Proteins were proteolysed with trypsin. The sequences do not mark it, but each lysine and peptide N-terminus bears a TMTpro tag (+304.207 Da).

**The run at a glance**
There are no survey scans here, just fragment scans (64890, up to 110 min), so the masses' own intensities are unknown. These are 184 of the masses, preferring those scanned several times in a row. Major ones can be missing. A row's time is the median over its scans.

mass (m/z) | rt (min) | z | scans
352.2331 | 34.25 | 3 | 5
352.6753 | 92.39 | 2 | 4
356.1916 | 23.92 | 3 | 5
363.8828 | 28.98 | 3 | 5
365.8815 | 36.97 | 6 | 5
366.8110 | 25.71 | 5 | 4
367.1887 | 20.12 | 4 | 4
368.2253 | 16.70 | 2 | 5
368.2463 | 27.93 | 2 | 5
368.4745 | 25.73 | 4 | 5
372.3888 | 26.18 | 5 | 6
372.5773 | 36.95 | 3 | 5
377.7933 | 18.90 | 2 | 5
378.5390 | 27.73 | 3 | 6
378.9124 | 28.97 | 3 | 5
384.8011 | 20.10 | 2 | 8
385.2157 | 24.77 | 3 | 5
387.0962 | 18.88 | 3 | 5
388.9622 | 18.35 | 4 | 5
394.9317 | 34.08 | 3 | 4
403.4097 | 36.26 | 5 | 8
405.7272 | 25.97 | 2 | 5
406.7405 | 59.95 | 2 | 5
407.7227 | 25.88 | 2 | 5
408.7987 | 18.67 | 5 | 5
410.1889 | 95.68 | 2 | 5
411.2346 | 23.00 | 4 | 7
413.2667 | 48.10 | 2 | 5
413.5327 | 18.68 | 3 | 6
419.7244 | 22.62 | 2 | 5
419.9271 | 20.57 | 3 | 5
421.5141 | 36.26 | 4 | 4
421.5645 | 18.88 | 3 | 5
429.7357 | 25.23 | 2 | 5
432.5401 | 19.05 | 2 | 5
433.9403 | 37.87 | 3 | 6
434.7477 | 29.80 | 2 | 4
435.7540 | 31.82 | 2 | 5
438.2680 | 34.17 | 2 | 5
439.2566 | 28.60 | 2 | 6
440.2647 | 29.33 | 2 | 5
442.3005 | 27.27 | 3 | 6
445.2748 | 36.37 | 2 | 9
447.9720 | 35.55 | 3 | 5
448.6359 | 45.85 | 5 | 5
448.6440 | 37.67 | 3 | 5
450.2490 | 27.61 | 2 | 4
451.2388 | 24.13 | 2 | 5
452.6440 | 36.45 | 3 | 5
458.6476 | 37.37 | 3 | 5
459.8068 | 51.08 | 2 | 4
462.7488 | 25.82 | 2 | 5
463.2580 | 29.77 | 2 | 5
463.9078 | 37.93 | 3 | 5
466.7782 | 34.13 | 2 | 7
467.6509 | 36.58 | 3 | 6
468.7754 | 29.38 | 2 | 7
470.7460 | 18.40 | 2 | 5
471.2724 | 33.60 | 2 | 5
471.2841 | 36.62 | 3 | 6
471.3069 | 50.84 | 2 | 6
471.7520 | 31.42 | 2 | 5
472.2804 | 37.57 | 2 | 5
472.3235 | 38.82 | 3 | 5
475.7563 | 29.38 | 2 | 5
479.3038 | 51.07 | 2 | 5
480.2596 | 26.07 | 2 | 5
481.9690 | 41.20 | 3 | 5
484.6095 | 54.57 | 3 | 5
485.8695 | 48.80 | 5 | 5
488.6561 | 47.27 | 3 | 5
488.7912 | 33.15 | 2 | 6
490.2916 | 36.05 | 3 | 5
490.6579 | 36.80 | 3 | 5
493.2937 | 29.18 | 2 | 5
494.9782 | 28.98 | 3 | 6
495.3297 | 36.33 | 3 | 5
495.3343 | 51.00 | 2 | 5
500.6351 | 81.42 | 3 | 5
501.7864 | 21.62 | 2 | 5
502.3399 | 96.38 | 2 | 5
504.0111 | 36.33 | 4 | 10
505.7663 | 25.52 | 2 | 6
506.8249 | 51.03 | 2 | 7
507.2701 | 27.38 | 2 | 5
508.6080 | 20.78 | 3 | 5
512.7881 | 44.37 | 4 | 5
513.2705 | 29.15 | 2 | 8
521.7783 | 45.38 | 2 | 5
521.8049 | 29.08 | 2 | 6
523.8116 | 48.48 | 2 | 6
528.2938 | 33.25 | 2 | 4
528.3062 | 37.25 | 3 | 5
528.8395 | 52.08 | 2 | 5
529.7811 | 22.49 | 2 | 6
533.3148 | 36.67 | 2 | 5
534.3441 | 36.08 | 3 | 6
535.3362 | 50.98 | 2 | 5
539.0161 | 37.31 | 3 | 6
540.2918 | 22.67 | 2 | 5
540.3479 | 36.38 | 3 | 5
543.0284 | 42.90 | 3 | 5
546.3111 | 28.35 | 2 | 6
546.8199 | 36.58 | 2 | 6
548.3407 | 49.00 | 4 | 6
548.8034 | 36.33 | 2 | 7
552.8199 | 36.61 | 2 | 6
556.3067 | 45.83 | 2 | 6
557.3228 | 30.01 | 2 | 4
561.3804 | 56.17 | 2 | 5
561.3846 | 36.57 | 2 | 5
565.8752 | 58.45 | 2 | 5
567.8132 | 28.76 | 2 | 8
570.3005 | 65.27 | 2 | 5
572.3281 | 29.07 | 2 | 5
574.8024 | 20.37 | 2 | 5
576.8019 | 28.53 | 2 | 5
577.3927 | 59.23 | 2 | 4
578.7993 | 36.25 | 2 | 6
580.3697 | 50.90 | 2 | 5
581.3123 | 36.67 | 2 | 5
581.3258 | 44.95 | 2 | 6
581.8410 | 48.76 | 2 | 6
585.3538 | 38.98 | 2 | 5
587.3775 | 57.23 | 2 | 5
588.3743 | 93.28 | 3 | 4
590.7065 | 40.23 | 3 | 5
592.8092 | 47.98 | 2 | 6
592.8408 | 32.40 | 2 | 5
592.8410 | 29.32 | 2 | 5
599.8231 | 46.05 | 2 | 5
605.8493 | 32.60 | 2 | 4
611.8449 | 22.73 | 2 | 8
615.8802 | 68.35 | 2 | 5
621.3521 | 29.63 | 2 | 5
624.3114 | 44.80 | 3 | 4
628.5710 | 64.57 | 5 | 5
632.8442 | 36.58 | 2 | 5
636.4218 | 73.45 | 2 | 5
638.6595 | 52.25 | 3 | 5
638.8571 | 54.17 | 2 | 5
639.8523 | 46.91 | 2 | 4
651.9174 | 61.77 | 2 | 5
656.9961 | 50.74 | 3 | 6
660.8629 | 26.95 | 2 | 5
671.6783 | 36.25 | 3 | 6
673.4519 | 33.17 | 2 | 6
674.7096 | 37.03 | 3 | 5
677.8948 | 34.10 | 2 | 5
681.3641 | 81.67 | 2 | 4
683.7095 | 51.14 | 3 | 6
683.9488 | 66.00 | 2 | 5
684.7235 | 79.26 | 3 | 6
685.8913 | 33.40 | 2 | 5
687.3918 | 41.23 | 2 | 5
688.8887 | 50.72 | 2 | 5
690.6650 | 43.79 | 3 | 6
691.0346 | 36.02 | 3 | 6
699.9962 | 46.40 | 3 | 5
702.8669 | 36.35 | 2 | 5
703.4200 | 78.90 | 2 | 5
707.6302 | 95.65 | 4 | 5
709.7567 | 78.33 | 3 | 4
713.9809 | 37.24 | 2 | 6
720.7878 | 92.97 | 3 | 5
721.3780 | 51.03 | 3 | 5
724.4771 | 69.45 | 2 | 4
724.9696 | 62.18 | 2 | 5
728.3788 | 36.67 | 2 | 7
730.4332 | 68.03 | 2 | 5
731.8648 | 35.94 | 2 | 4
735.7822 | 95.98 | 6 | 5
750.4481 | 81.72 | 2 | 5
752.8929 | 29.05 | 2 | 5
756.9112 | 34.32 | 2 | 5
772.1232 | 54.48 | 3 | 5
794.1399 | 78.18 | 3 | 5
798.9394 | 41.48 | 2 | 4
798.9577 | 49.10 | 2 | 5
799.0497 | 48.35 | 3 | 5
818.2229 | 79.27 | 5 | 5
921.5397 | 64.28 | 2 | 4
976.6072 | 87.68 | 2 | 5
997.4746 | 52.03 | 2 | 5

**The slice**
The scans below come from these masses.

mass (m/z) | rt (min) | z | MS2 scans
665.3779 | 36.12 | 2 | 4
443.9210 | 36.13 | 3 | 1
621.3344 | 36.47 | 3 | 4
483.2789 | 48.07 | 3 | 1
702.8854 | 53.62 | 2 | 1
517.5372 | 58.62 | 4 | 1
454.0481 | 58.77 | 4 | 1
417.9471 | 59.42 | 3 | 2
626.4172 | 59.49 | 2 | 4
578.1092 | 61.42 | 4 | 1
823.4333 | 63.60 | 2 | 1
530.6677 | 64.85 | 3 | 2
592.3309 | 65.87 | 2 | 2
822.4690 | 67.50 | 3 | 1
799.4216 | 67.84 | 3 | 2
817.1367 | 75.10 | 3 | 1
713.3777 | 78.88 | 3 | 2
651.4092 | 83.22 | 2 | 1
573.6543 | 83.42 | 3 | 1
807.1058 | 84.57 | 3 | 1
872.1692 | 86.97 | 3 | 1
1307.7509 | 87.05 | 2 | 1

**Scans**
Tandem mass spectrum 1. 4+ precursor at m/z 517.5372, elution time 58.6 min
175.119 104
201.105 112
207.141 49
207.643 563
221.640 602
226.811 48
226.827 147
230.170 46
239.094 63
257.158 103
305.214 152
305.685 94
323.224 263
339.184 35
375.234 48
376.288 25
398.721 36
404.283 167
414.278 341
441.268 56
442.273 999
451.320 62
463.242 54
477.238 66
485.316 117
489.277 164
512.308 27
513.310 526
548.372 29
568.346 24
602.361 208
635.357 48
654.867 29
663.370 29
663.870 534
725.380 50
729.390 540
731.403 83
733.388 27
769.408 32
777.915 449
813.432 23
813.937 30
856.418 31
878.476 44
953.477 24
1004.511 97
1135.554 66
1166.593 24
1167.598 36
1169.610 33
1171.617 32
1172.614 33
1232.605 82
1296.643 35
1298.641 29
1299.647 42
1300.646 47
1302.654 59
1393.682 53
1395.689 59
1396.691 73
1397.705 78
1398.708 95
Rank 1: no reliable match

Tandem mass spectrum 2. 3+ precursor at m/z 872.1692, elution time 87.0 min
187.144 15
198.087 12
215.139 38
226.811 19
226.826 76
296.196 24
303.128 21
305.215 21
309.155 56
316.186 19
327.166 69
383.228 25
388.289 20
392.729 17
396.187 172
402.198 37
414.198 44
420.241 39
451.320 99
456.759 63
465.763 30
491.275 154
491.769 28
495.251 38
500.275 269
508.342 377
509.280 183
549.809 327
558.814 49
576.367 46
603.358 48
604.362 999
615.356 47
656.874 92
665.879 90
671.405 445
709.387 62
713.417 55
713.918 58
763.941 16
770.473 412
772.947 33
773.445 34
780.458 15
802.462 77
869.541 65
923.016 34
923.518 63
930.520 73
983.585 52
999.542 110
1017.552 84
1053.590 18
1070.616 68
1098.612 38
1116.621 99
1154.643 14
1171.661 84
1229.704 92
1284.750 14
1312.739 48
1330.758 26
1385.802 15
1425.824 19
Rank 1: DAIPTQSVLTITSNVVYGK (confident, 99%)
Assigned peaks: 451.32 -> y1 | 508.34 -> y2 | 671.41 -> y3 | 770.47 -> y4 | 869.54 -> y5 | 983.59 -> y6 | 1070.62 -> y7 | 1171.66 -> y8 | 1284.75 -> y9 | 1385.80 -> y10 | 420.24 -> b1 | 491.28 -> b2 | 604.36 -> b3 | 802.46 -> b5 | 930.52 -> b6 | 1017.55 -> b7 | 1116.62 -> b8 | 1229.70 -> b9 | 1330.76 -> b10 | 1053.59 -> y7-NH3 | 1154.64 -> y8-NH3 | 999.54 -> b7-H2O | 1098.61 -> b8-H2O | 1312.74 -> b10-H2O | 1425.82 -> b11-H2O | 576.37 -> a3 | 187.14 -> internal LT-CO | 215.14 -> internal LT | 303.13 -> internal TSN | 309.16 -> internal PTQ-H2O | 316.19 -> internal TIT | 327.17 -> internal PTQ | 383.23 -> internal AIPT | 402.20 -> internal TSNV | 414.20 -> internal PTQS | 305.22 -> whole tag

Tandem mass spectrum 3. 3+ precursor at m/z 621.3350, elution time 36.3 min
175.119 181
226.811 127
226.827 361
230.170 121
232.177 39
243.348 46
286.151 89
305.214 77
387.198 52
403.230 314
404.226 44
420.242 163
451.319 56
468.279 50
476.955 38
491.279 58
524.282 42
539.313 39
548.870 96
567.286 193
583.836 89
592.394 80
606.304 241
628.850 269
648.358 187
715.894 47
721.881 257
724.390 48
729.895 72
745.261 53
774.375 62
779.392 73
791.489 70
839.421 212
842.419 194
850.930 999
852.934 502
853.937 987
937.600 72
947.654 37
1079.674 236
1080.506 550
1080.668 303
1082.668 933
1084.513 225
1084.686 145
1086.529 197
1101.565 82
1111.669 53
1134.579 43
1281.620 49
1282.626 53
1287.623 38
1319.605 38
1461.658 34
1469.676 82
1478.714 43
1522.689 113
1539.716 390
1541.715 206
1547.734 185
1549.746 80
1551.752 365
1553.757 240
Rank 1: DADKQEYTGAR (confident, 99%)
Assigned peaks: 175.12 -> y1 | 404.23 -> y4 | 567.29 -> y5 | 628.85 -> y8(2+) | 721.88 -> y10(2+) | 420.24 -> b1 | 491.28 -> b2 | 606.30 -> b3 | 583.84 -> b5(2+) | 648.36 -> b6(2+) | 729.90 -> b7(2+) | 286.15 -> y3-NH3 | 387.20 -> y4-NH3 | 305.21 -> whole tag

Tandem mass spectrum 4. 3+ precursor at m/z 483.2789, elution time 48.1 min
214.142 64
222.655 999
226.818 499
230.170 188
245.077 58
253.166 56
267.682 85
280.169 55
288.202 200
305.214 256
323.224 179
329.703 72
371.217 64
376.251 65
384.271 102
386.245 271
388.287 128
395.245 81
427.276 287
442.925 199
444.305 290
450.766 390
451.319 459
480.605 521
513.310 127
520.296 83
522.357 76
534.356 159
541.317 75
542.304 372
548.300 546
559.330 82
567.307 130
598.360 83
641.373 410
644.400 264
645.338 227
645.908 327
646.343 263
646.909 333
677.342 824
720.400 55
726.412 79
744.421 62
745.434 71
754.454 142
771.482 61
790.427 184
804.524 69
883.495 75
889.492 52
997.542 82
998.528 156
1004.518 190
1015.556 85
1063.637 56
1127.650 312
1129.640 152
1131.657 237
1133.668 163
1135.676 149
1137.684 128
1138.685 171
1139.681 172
Rank 1: QDEIVDLRR (confident, 99%)
Assigned peaks: 444.31 -> y3 | 222.66 -> y3(2+) | 559.33 -> y4 | 280.17 -> y4(2+) | 329.70 -> y5(2+) | 771.48 -> y6 | 386.25 -> y6(2+) | 450.77 -> y7(2+) | 1015.56 -> y8 | 548.30 -> b2 | 677.34 -> b3 | 790.43 -> b4 | 889.49 -> b5 | 1004.52 -> b6 | 427.28 -> y3-NH3 | 214.14 -> y3-NH3(2+) | 541.32 -> y4-H2O | 542.30 -> y4-NH3 | 641.37 -> y5-NH3 | 754.45 -> y6-NH3 | 883.50 -> y7-NH3 | 997.54 -> y8-H2O | 998.53 -> y8-NH3 | 245.08 -> internal DE | 305.21 -> whole tag

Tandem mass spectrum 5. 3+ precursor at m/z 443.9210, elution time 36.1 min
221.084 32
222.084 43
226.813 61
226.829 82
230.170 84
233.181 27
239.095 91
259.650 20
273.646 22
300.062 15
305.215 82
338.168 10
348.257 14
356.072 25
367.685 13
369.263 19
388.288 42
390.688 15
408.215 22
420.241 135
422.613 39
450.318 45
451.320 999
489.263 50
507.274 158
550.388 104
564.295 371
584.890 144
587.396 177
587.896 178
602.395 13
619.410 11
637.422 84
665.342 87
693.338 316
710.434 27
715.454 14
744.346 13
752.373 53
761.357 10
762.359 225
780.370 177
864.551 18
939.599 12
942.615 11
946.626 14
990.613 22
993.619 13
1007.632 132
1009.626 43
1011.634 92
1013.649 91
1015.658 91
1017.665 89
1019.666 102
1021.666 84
Rank 1: DSGESVK (confident, 99%)
Assigned peaks: 451.32 -> y1 | 550.39 -> y2 | 637.42 -> y3 | 420.24 -> b1 | 507.27 -> b2 | 564.30 -> b3 | 693.34 -> b4 | 780.37 -> b5 | 619.41 -> y3-H2O | 489.26 -> b2-H2O | 762.36 -> b5-H2O | 665.34 -> a4 | 752.37 -> a5 | 305.22 -> whole tag

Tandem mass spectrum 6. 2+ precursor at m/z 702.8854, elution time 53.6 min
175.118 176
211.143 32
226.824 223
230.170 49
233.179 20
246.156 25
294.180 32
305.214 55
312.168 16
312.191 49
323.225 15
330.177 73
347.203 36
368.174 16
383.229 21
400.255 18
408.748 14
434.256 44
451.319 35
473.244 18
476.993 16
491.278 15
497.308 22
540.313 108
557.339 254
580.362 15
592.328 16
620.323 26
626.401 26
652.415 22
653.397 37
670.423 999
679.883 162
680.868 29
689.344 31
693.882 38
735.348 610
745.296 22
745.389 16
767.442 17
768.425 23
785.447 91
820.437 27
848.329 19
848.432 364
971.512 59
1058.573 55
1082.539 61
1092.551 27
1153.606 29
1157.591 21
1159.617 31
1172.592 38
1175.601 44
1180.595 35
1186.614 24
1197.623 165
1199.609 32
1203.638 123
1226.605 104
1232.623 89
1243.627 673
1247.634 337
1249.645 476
Rank 1: FHDGSPITAR (fairly confident, 85%)
Assigned peaks: 175.12 -> y1 | 246.16 -> y2 | 347.20 -> y3 | 557.34 -> y5 | 848.43 -> b5 | 473.24 -> b6(2+) | 1058.57 -> b7 | 1159.62 -> b8 | 330.18 -> y3-NH3 | 540.31 -> y5-NH3 | 693.88 -> p-H2O(2+) | 305.21 -> whole tag

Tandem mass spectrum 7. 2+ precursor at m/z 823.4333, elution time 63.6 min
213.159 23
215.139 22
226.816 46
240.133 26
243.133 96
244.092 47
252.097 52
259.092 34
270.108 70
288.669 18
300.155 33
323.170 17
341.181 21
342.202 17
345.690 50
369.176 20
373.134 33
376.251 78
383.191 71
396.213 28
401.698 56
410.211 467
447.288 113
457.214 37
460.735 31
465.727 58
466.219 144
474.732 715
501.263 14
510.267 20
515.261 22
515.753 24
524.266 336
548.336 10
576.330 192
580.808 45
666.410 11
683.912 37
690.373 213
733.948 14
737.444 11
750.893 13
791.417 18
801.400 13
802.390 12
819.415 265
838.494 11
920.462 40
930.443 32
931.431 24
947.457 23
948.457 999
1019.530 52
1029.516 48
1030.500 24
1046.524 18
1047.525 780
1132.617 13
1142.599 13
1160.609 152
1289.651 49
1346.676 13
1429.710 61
Rank 1: unknown

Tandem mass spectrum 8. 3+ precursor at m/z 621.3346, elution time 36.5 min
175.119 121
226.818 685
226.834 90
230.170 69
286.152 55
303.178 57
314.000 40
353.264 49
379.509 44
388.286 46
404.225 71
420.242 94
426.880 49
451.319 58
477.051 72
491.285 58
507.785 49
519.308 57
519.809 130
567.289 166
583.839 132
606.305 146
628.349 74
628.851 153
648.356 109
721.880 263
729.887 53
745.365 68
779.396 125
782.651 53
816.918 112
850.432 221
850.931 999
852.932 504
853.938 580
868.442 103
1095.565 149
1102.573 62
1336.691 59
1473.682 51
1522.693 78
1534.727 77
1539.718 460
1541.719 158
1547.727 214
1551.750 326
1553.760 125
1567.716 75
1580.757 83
Same precursor as scan 3 and at about the same time. The peaks in common include scan 3's b5(2+), b6(2+), b7(2+), y1, y4, y5, y8(2+) and y10(2+).
Rank 1: DADKQEYTGAR (confident, 99%)
Assigned peaks: 175.12 -> y1 | 303.18 -> y3 | 404.23 -> y4 | 567.29 -> y5 | 628.85 -> y8(2+) | 721.88 -> y10(2+) | 420.24 -> b1 | 491.29 -> b2 | 606.31 -> b3 | 519.81 -> b4(2+) | 583.84 -> b5(2+) | 648.36 -> b6(2+) | 729.89 -> b7(2+) | 286.15 -> y3-NH3

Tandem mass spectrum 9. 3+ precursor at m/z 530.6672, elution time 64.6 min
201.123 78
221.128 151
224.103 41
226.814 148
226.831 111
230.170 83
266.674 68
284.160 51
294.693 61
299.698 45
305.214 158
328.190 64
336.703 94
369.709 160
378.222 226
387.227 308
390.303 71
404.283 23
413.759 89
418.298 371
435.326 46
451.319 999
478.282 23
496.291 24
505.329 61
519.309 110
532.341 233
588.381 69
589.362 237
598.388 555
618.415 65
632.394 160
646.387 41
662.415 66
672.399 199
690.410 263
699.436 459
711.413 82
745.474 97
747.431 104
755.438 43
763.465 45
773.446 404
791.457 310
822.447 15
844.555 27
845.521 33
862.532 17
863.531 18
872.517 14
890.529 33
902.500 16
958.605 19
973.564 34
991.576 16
Rank 1: VDLIVGTHK (leaning, 75%); or VDIIVGTHK (doubtful, 25%)
These differ only by I and L, which have the same mass.
Assigned peaks under the best match: 451.32 -> y1 | 588.38 -> y2 | 294.69 -> y2(2+) | 845.52 -> y5 | 958.61 -> y6 | 404.28 -> b1 | 519.31 -> b2 | 632.39 -> b3 | 745.47 -> b4 | 844.56 -> b5 | 672.40 -> y3-NH3 | 336.70 -> y3-NH3(2+) | 305.21 -> whole tag
Further peaks fit a co-eluting peptide: INGTTVTFK (3+, m/z 530.32): 532.34 -> b2 | 589.36 -> b3 | 598.39 -> y2 | 690.41 -> b4 | 699.44 -> y3 | 791.46 -> b5 | 890.53 -> b6 | 991.58 -> b7

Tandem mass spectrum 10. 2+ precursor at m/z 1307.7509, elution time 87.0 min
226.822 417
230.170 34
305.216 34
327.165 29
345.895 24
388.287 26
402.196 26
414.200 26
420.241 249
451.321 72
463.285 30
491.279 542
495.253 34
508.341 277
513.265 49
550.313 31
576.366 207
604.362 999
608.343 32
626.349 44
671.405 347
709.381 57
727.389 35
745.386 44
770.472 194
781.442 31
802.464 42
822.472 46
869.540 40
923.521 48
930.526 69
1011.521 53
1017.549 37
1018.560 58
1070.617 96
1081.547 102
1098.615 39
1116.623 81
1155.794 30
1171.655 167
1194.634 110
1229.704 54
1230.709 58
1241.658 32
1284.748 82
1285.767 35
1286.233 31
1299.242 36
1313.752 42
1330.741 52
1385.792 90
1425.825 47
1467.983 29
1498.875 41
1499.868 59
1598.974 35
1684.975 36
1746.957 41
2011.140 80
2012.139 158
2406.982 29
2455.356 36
Same neutral mass as scan 2, at another charge and at about the same time. The peaks in common include scan 2's y2, y3, y4, y5, y7, y8, y9 and y10.
Rank 1: DAIPTQSVLTITSNVVYGK (confident, 99%)
Assigned peaks: 451.32 -> y1 | 508.34 -> y2 | 671.41 -> y3 | 770.47 -> y4 | 869.54 -> y5 | 1070.62 -> y7 | 1171.66 -> y8 | 1284.75 -> y9 | 1385.79 -> y10 | 1498.88 -> y11 | 1684.98 -> y13 | 2011.14 -> y16 | 420.24 -> b1 | 491.28 -> b2 | 604.36 -> b3 | 802.46 -> b5 | 930.53 -> b6 | 1017.55 -> b7 | 1116.62 -> b8 | 1229.70 -> b9 | 1330.74 -> b10 | 1098.62 -> b8-H2O | 1425.83 -> b11-H2O | 463.29 -> a2 | 576.37 -> a3 | 1299.24 -> p-NH3(2+) | 327.17 -> internal PTQ | 402.20 -> internal TSNV | 414.20 -> internal PTQS | 513.27 -> internal PTQSV | 626.35 -> internal PTQSVL | 305.22 -> whole tag | 1230.71 -> b9 M+1 | 1499.87 -> y11 M+1 | 2012.14 -> y16 M+1

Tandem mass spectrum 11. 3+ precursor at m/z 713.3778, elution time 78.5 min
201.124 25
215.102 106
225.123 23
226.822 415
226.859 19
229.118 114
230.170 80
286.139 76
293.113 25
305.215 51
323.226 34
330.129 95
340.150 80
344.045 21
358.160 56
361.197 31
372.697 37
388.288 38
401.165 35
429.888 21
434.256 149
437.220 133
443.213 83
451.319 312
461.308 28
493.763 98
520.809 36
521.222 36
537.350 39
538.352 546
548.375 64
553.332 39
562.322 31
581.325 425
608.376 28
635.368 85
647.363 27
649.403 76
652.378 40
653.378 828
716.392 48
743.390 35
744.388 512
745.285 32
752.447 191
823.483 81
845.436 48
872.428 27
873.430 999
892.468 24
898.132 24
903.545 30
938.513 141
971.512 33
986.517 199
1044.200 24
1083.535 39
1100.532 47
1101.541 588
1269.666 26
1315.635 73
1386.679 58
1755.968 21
Rank 1: EFYELDVDAVDSK (confident, 99%)
Assigned peaks: 451.32 -> y1 | 538.35 -> y2 | 653.38 -> y3 | 752.45 -> y4 | 823.48 -> y5 | 938.51 -> y6 | 434.26 -> b1 | 581.33 -> b2 | 744.39 -> b3 | 873.43 -> b4 | 986.52 -> b5 | 1101.54 -> b6 | 1315.64 -> b8 | 1386.68 -> b9 | 635.37 -> y3-H2O | 1083.54 -> b6-H2O | 553.33 -> a2 | 716.39 -> a3 | 845.44 -> a4 | 201.12 -> internal LD-CO | 215.10 -> internal DV | 229.12 -> internal LD | 286.14 -> internal VDA | 293.11 -> internal YE | 330.13 -> internal DVD | 340.15 -> internal ELD-H2O | 358.16 -> internal ELD | 401.17 -> internal DVDA | 443.21 -> internal LDVD | 521.22 -> internal YELD | 305.22 -> whole tag

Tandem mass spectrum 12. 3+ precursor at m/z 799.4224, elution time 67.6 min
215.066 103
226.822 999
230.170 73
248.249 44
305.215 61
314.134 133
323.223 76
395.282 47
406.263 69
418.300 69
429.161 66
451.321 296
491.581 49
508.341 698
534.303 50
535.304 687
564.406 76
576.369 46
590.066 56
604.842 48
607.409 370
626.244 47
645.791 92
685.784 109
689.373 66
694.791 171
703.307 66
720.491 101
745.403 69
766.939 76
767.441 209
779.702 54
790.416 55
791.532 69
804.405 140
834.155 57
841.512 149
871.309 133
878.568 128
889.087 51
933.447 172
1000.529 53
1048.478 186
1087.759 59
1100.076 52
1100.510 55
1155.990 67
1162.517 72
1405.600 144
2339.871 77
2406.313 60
Rank 1: TEPGDEN[Deamidated]NQDISALVGK (confident, 98%)
Assigned peaks: 451.32 -> y1 | 508.34 -> y2 | 607.41 -> y3 | 720.49 -> y4 | 791.53 -> y5 | 878.57 -> y6 | 406.26 -> b1 | 535.30 -> b2 | 689.37 -> b4 | 804.41 -> b5 | 933.45 -> b6 | 1048.48 -> b7 | 1162.52 -> b8 | 1405.60 -> b10 | 305.22 -> whole tag

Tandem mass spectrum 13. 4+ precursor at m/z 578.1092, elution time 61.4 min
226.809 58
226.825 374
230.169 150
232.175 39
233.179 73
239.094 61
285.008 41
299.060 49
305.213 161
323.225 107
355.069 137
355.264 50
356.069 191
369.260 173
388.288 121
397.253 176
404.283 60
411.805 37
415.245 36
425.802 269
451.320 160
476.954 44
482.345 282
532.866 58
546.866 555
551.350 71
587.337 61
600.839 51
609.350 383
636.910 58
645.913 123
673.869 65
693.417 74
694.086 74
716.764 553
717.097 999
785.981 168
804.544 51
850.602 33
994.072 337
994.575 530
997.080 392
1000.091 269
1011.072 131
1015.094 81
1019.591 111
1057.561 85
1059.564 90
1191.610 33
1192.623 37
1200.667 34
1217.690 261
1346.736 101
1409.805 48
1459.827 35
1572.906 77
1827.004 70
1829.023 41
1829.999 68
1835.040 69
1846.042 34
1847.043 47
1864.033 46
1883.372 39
Rank 1: KLIEPTPEWKR (confident, 99%)
Assigned peaks: 397.25 -> y3(2+) | 1019.59 -> y5 | 1217.69 -> y7 | 609.35 -> y7(2+) | 1346.74 -> y8 | 673.87 -> y8(2+) | 1459.83 -> y9 | 1572.91 -> y10 | 369.26 -> b1(2+) | 850.60 -> b2 | 425.80 -> b2(2+) | 482.35 -> b3(2+) | 546.87 -> b4(2+) | 645.91 -> b6(2+) | 1200.67 -> y7-NH3 | 600.84 -> y7-NH3(2+) | 636.91 -> b6-H2O(2+) | 305.21 -> whole tag

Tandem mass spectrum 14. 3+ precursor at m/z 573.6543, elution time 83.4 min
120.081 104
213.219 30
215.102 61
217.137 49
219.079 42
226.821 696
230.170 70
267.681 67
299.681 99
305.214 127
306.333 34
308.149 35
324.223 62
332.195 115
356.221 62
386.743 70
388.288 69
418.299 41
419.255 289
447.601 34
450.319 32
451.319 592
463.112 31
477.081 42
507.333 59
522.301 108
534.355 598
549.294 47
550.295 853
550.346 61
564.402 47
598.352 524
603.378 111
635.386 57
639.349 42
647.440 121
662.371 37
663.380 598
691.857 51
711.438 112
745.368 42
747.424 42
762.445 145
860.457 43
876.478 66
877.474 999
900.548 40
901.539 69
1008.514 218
Rank 1: NMLVDMIM[Oxidation]K (confident, 99%)
Assigned peaks: 451.32 -> y1 | 598.35 -> y2 | 299.68 -> y2(2+) | 711.44 -> y3 | 356.22 -> y3(2+) | 419.26 -> b1 | 550.30 -> b2 | 663.38 -> b3 | 762.45 -> b4 | 877.47 -> b5 | 1008.51 -> b6 | 534.36 -> y2-CH4SO | 267.68 -> y2-CH4SO(2+) | 647.44 -> y3-CH4SO | 324.22 -> y3-CH4SO(2+) | 522.30 -> a2 | 635.39 -> a3 | 215.10 -> internal VD | 305.21 -> whole tag

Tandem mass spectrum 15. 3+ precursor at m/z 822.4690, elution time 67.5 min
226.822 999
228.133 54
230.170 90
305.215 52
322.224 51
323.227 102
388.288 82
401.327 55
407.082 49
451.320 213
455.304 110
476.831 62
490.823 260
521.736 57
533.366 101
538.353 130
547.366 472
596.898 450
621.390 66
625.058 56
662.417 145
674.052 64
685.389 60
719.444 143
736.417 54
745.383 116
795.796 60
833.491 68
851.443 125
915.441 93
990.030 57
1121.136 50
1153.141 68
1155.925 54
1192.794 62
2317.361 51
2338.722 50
Rank 1: KTAALVMNIDDM[Oxidation]SK (confident, 99%)
Assigned peaks: 451.32 -> y1 | 538.35 -> y2 | 685.39 -> y3 | 915.44 -> y5 | 455.30 -> b3(2+) | 490.82 -> b4(2+) | 547.37 -> b5(2+) | 1192.79 -> b6 | 596.90 -> b6(2+) | 662.42 -> b7(2+) | 719.44 -> b8(2+) | 833.49 -> b10(2+) | 621.39 -> y3-CH4SO | 736.42 -> y4-CH4SO | 851.44 -> y5-CH4SO | 228.13 -> internal NI | 305.22 -> whole tag

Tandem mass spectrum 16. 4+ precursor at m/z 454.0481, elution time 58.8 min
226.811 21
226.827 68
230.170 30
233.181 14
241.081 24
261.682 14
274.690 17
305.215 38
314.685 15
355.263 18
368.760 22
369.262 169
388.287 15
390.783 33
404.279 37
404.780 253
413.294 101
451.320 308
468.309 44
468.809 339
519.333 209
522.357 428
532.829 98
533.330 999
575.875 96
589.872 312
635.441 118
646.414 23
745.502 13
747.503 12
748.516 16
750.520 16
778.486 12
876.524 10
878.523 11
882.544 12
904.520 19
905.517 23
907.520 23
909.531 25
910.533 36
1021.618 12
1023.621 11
Rank 1: KAQELLAK (confident, 99%)
Assigned peaks: 451.32 -> y1 | 522.36 -> y2 | 261.68 -> y2(2+) | 635.44 -> y3 | 369.26 -> b1(2+) | 404.78 -> b2(2+) | 468.81 -> b3(2+) | 533.33 -> b4(2+) | 589.87 -> b5(2+) | 646.41 -> b6(2+) | 305.22 -> whole tag

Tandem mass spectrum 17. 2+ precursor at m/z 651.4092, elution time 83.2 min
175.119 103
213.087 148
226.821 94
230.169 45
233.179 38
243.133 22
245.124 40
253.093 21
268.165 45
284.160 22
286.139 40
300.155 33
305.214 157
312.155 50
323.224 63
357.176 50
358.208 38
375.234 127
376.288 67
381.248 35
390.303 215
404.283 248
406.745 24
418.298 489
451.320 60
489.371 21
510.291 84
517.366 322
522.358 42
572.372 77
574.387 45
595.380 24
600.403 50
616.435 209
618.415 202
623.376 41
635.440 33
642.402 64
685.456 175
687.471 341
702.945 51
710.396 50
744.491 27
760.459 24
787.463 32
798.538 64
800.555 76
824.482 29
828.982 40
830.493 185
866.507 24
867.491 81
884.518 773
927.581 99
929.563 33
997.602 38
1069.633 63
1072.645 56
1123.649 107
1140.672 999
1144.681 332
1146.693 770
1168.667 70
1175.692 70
Rank 1: LPGILELSR (confident, 99%)
Assigned peaks: 175.12 -> y1 | 375.23 -> y3 | 787.46 -> y7 | 884.52 -> y8 | 418.30 -> b1 | 572.37 -> b3 | 685.46 -> b4 | 798.54 -> b5 | 927.58 -> b6 | 245.12 -> y2-NH3 | 358.21 -> y3-NH3 | 866.51 -> y8-H2O | 867.49 -> y8-NH3 | 390.30 -> a1 | 642.40 -> p-H2O(2+) | 268.17 -> internal PGI | 381.25 -> internal PGIL | 510.29 -> internal PGILE | 623.38 -> internal PGILEL | 305.21 -> whole tag

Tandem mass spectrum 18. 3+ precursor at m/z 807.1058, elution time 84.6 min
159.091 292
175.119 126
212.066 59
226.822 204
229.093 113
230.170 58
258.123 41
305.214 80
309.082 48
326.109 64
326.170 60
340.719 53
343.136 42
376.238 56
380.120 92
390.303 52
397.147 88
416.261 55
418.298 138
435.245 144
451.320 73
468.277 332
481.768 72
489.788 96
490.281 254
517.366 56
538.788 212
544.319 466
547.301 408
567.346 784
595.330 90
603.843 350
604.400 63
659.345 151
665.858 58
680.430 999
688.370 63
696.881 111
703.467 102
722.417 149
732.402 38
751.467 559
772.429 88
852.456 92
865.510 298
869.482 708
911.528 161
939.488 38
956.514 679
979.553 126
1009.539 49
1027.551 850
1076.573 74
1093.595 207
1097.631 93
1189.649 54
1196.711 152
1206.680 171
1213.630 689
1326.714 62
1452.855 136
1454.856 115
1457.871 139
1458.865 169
Rank 1: YVIANNNLWASPLDQQLR (confident, 99%)
Assigned peaks: 175.12 -> y1 | 416.26 -> y3 | 544.32 -> y4 | 659.35 -> y5 | 772.43 -> y6 | 869.48 -> y7 | 435.25 -> y7(2+) | 956.51 -> y8 | 1027.55 -> y9 | 1213.63 -> y10 | 1326.71 -> y11 | 468.28 -> b1 | 567.35 -> b2 | 680.43 -> b3 | 751.47 -> b4 | 865.51 -> b5 | 979.55 -> b6 | 1093.60 -> b7 | 1206.68 -> b8 | 852.46 -> y7-NH3 | 939.49 -> y8-NH3 | 1009.54 -> y9-H2O | 1076.57 -> b7-NH3 | 1189.65 -> b8-NH3 | 229.09 -> internal NN | 258.12 -> internal WA | 326.17 -> internal PLD | 343.14 -> internal NNN | 159.09 -> W immonium | 305.21 -> whole tag
Further peaks fit a co-eluting peptide: IVSVPVGEALLGR (2+, m/z 807.50): 517.37 -> b2 | 604.40 -> b3 | 703.47 -> b4 | 911.53 -> y9 | 1097.63 -> y11

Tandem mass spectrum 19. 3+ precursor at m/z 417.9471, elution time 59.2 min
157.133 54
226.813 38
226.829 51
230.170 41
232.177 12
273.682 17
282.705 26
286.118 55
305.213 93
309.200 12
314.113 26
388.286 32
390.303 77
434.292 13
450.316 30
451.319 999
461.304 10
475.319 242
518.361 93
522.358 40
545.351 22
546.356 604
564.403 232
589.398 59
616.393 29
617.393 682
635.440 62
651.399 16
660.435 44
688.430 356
Rank 1: LGAAAIK (fairly confident, 95%)
Assigned peaks: 451.32 -> y1 | 564.40 -> y2 | 282.71 -> y2(2+) | 635.44 -> y3 | 475.32 -> b2 | 546.36 -> b3 | 617.39 -> b4 | 688.43 -> b5 | 434.29 -> y1-NH3 | 390.30 -> a1 | 518.36 -> a3 | 589.40 -> a4 | 660.44 -> a5 | 305.21 -> whole tag

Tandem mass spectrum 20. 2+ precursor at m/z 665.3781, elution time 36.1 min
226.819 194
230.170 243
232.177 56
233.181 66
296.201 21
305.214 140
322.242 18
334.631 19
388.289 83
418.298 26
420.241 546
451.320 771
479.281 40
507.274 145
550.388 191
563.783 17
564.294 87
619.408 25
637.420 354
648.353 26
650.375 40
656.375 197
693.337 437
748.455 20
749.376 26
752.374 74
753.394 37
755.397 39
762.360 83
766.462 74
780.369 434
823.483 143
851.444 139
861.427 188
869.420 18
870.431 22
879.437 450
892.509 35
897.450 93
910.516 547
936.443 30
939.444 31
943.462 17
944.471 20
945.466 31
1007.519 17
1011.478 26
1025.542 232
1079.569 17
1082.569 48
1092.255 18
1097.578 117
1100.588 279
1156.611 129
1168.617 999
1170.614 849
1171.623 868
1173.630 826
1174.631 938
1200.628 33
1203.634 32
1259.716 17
The same neutral mass as scan 5, at another charge and at about the same time. The peaks in common include scan 5's b1, b2, b3, b4, b5, y1, y2 and y3.
Rank 1: DSGESVK (confident, 99%)
Assigned peaks: 451.32 -> y1 | 550.39 -> y2 | 637.42 -> y3 | 766.46 -> y4 | 823.48 -> y5 | 910.52 -> y6 | 420.24 -> b1 | 507.27 -> b2 | 564.29 -> b3 | 693.34 -> b4 | 780.37 -> b5 | 879.44 -> b6 | 619.41 -> y3-H2O | 748.46 -> y4-H2O | 892.51 -> y6-H2O | 762.36 -> b5-H2O | 861.43 -> b6-H2O | 479.28 -> a2 | 752.37 -> a5 | 851.44 -> a6 | 656.38 -> p-H2O(2+) | 305.21 -> whole tag

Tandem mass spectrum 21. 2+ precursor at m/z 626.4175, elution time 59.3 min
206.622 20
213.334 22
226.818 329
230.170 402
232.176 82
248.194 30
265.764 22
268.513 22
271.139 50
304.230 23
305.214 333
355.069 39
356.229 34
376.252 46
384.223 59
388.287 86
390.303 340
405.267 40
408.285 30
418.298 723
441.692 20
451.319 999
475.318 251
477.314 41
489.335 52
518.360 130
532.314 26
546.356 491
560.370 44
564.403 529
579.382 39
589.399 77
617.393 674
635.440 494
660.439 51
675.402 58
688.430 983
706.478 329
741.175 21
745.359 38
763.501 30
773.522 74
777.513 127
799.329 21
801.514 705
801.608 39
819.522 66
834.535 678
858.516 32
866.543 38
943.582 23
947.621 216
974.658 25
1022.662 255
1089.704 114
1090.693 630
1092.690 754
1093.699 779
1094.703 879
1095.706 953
The same neutral mass as scan 19, in a different charge state and at about the same time. Recurring here: that scan's b2, b3, b4, b5, y1, y2 and y3.
Rank 1: LGAAAIK (confident, 99%)
Assigned peaks: 451.32 -> y1 | 564.40 -> y2 | 635.44 -> y3 | 706.48 -> y4 | 777.51 -> y5 | 834.54 -> y6 | 418.30 -> b1 | 475.32 -> b2 | 546.36 -> b3 | 617.39 -> b4 | 688.43 -> b5 | 801.51 -> b6 | 390.30 -> a1 | 518.36 -> a3 | 589.40 -> a4 | 660.44 -> a5 | 773.52 -> a6 | 271.14 -> internal GAAA | 305.21 -> whole tag

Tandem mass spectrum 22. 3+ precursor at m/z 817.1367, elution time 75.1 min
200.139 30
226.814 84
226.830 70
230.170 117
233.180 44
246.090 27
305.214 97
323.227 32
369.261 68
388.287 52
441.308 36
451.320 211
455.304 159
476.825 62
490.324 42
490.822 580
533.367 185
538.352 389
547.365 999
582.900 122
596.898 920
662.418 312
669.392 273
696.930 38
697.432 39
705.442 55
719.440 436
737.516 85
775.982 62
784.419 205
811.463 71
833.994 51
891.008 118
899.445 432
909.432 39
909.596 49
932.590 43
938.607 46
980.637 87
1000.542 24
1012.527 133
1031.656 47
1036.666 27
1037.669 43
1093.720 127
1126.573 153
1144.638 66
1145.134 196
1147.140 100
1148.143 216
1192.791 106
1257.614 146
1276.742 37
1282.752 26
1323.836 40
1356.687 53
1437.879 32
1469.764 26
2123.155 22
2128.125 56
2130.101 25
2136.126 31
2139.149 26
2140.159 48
Relative to scan 15, the neutral mass is about 16.00 Da lighter. Recurring here: that scan's b4(2+), b5(2+), b6, b6(2+), b7(2+), b8(2+), y1 and y2. Moved by the same mass: scan 15's y3 to 669.39, y5 to 899.45.
Rank 1: KTAALVMNIDDMSK (confident, 99%)
Assigned peaks: 451.32 -> y1 | 538.35 -> y2 | 669.39 -> y3 | 784.42 -> y4 | 899.45 -> y5 | 1012.53 -> y6 | 1126.57 -> y7 | 1257.61 -> y8 | 1356.69 -> y9 | 1469.76 -> y10 | 737.52 -> b1 | 369.26 -> b1(2+) | 909.60 -> b3 | 455.30 -> b3(2+) | 980.64 -> b4 | 490.82 -> b4(2+) | 1093.72 -> b5 | 547.37 -> b5(2+) | 1192.79 -> b6 | 596.90 -> b6(2+) | 1323.84 -> b7 | 662.42 -> b7(2+) | 1437.88 -> b8 | 719.44 -> b8(2+) | 775.98 -> b9(2+) | 891.01 -> b11(2+) | 811.46 -> p-NH3(3+) | 246.09 -> internal MN | 305.21 -> whole tag

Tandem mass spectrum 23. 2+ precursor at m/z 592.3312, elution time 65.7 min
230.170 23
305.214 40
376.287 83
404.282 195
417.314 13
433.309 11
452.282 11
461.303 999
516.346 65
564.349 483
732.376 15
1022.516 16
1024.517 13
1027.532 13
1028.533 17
Rank 1: FPFAANGR (tentative, 60%)
Assigned peaks: 732.38 -> y7 | 452.28 -> b1 | 305.21 -> whole tag

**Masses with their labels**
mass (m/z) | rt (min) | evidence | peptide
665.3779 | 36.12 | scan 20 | DSGESVK
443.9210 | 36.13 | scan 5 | DSGESVK
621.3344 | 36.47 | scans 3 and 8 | DADKQEYTGAR
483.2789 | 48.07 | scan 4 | QDEIVDLRR
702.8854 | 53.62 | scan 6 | FHDGSPITAR
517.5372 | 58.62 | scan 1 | not assigned
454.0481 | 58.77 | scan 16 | KAQELLAK
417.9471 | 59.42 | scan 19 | LGAAAIK
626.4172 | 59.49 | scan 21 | LGAAAIK
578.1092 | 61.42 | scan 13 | KLIEPTPEWKR
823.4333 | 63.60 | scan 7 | not assigned
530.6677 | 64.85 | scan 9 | VDLIVGTHK (I or L uncertain)
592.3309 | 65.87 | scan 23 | FPFAANGR (uncertain)
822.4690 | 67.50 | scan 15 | KTAALVMNIDDM[Oxidation]SK
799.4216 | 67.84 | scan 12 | TEPGDEN[Deamidated]NQDISALVGK
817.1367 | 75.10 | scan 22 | KTAALVMNIDDMSK
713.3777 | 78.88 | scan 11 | EFYELDVDAVDSK
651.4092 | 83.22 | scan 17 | LPGILELSR
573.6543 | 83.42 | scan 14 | NMLVDMIM[Oxidation]K
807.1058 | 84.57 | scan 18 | YVIANNNLWASPLDQQLR
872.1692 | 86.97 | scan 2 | DAIPTQSVLTITSNVVYGK
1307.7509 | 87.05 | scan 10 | DAIPTQSVLTITSNVVYGK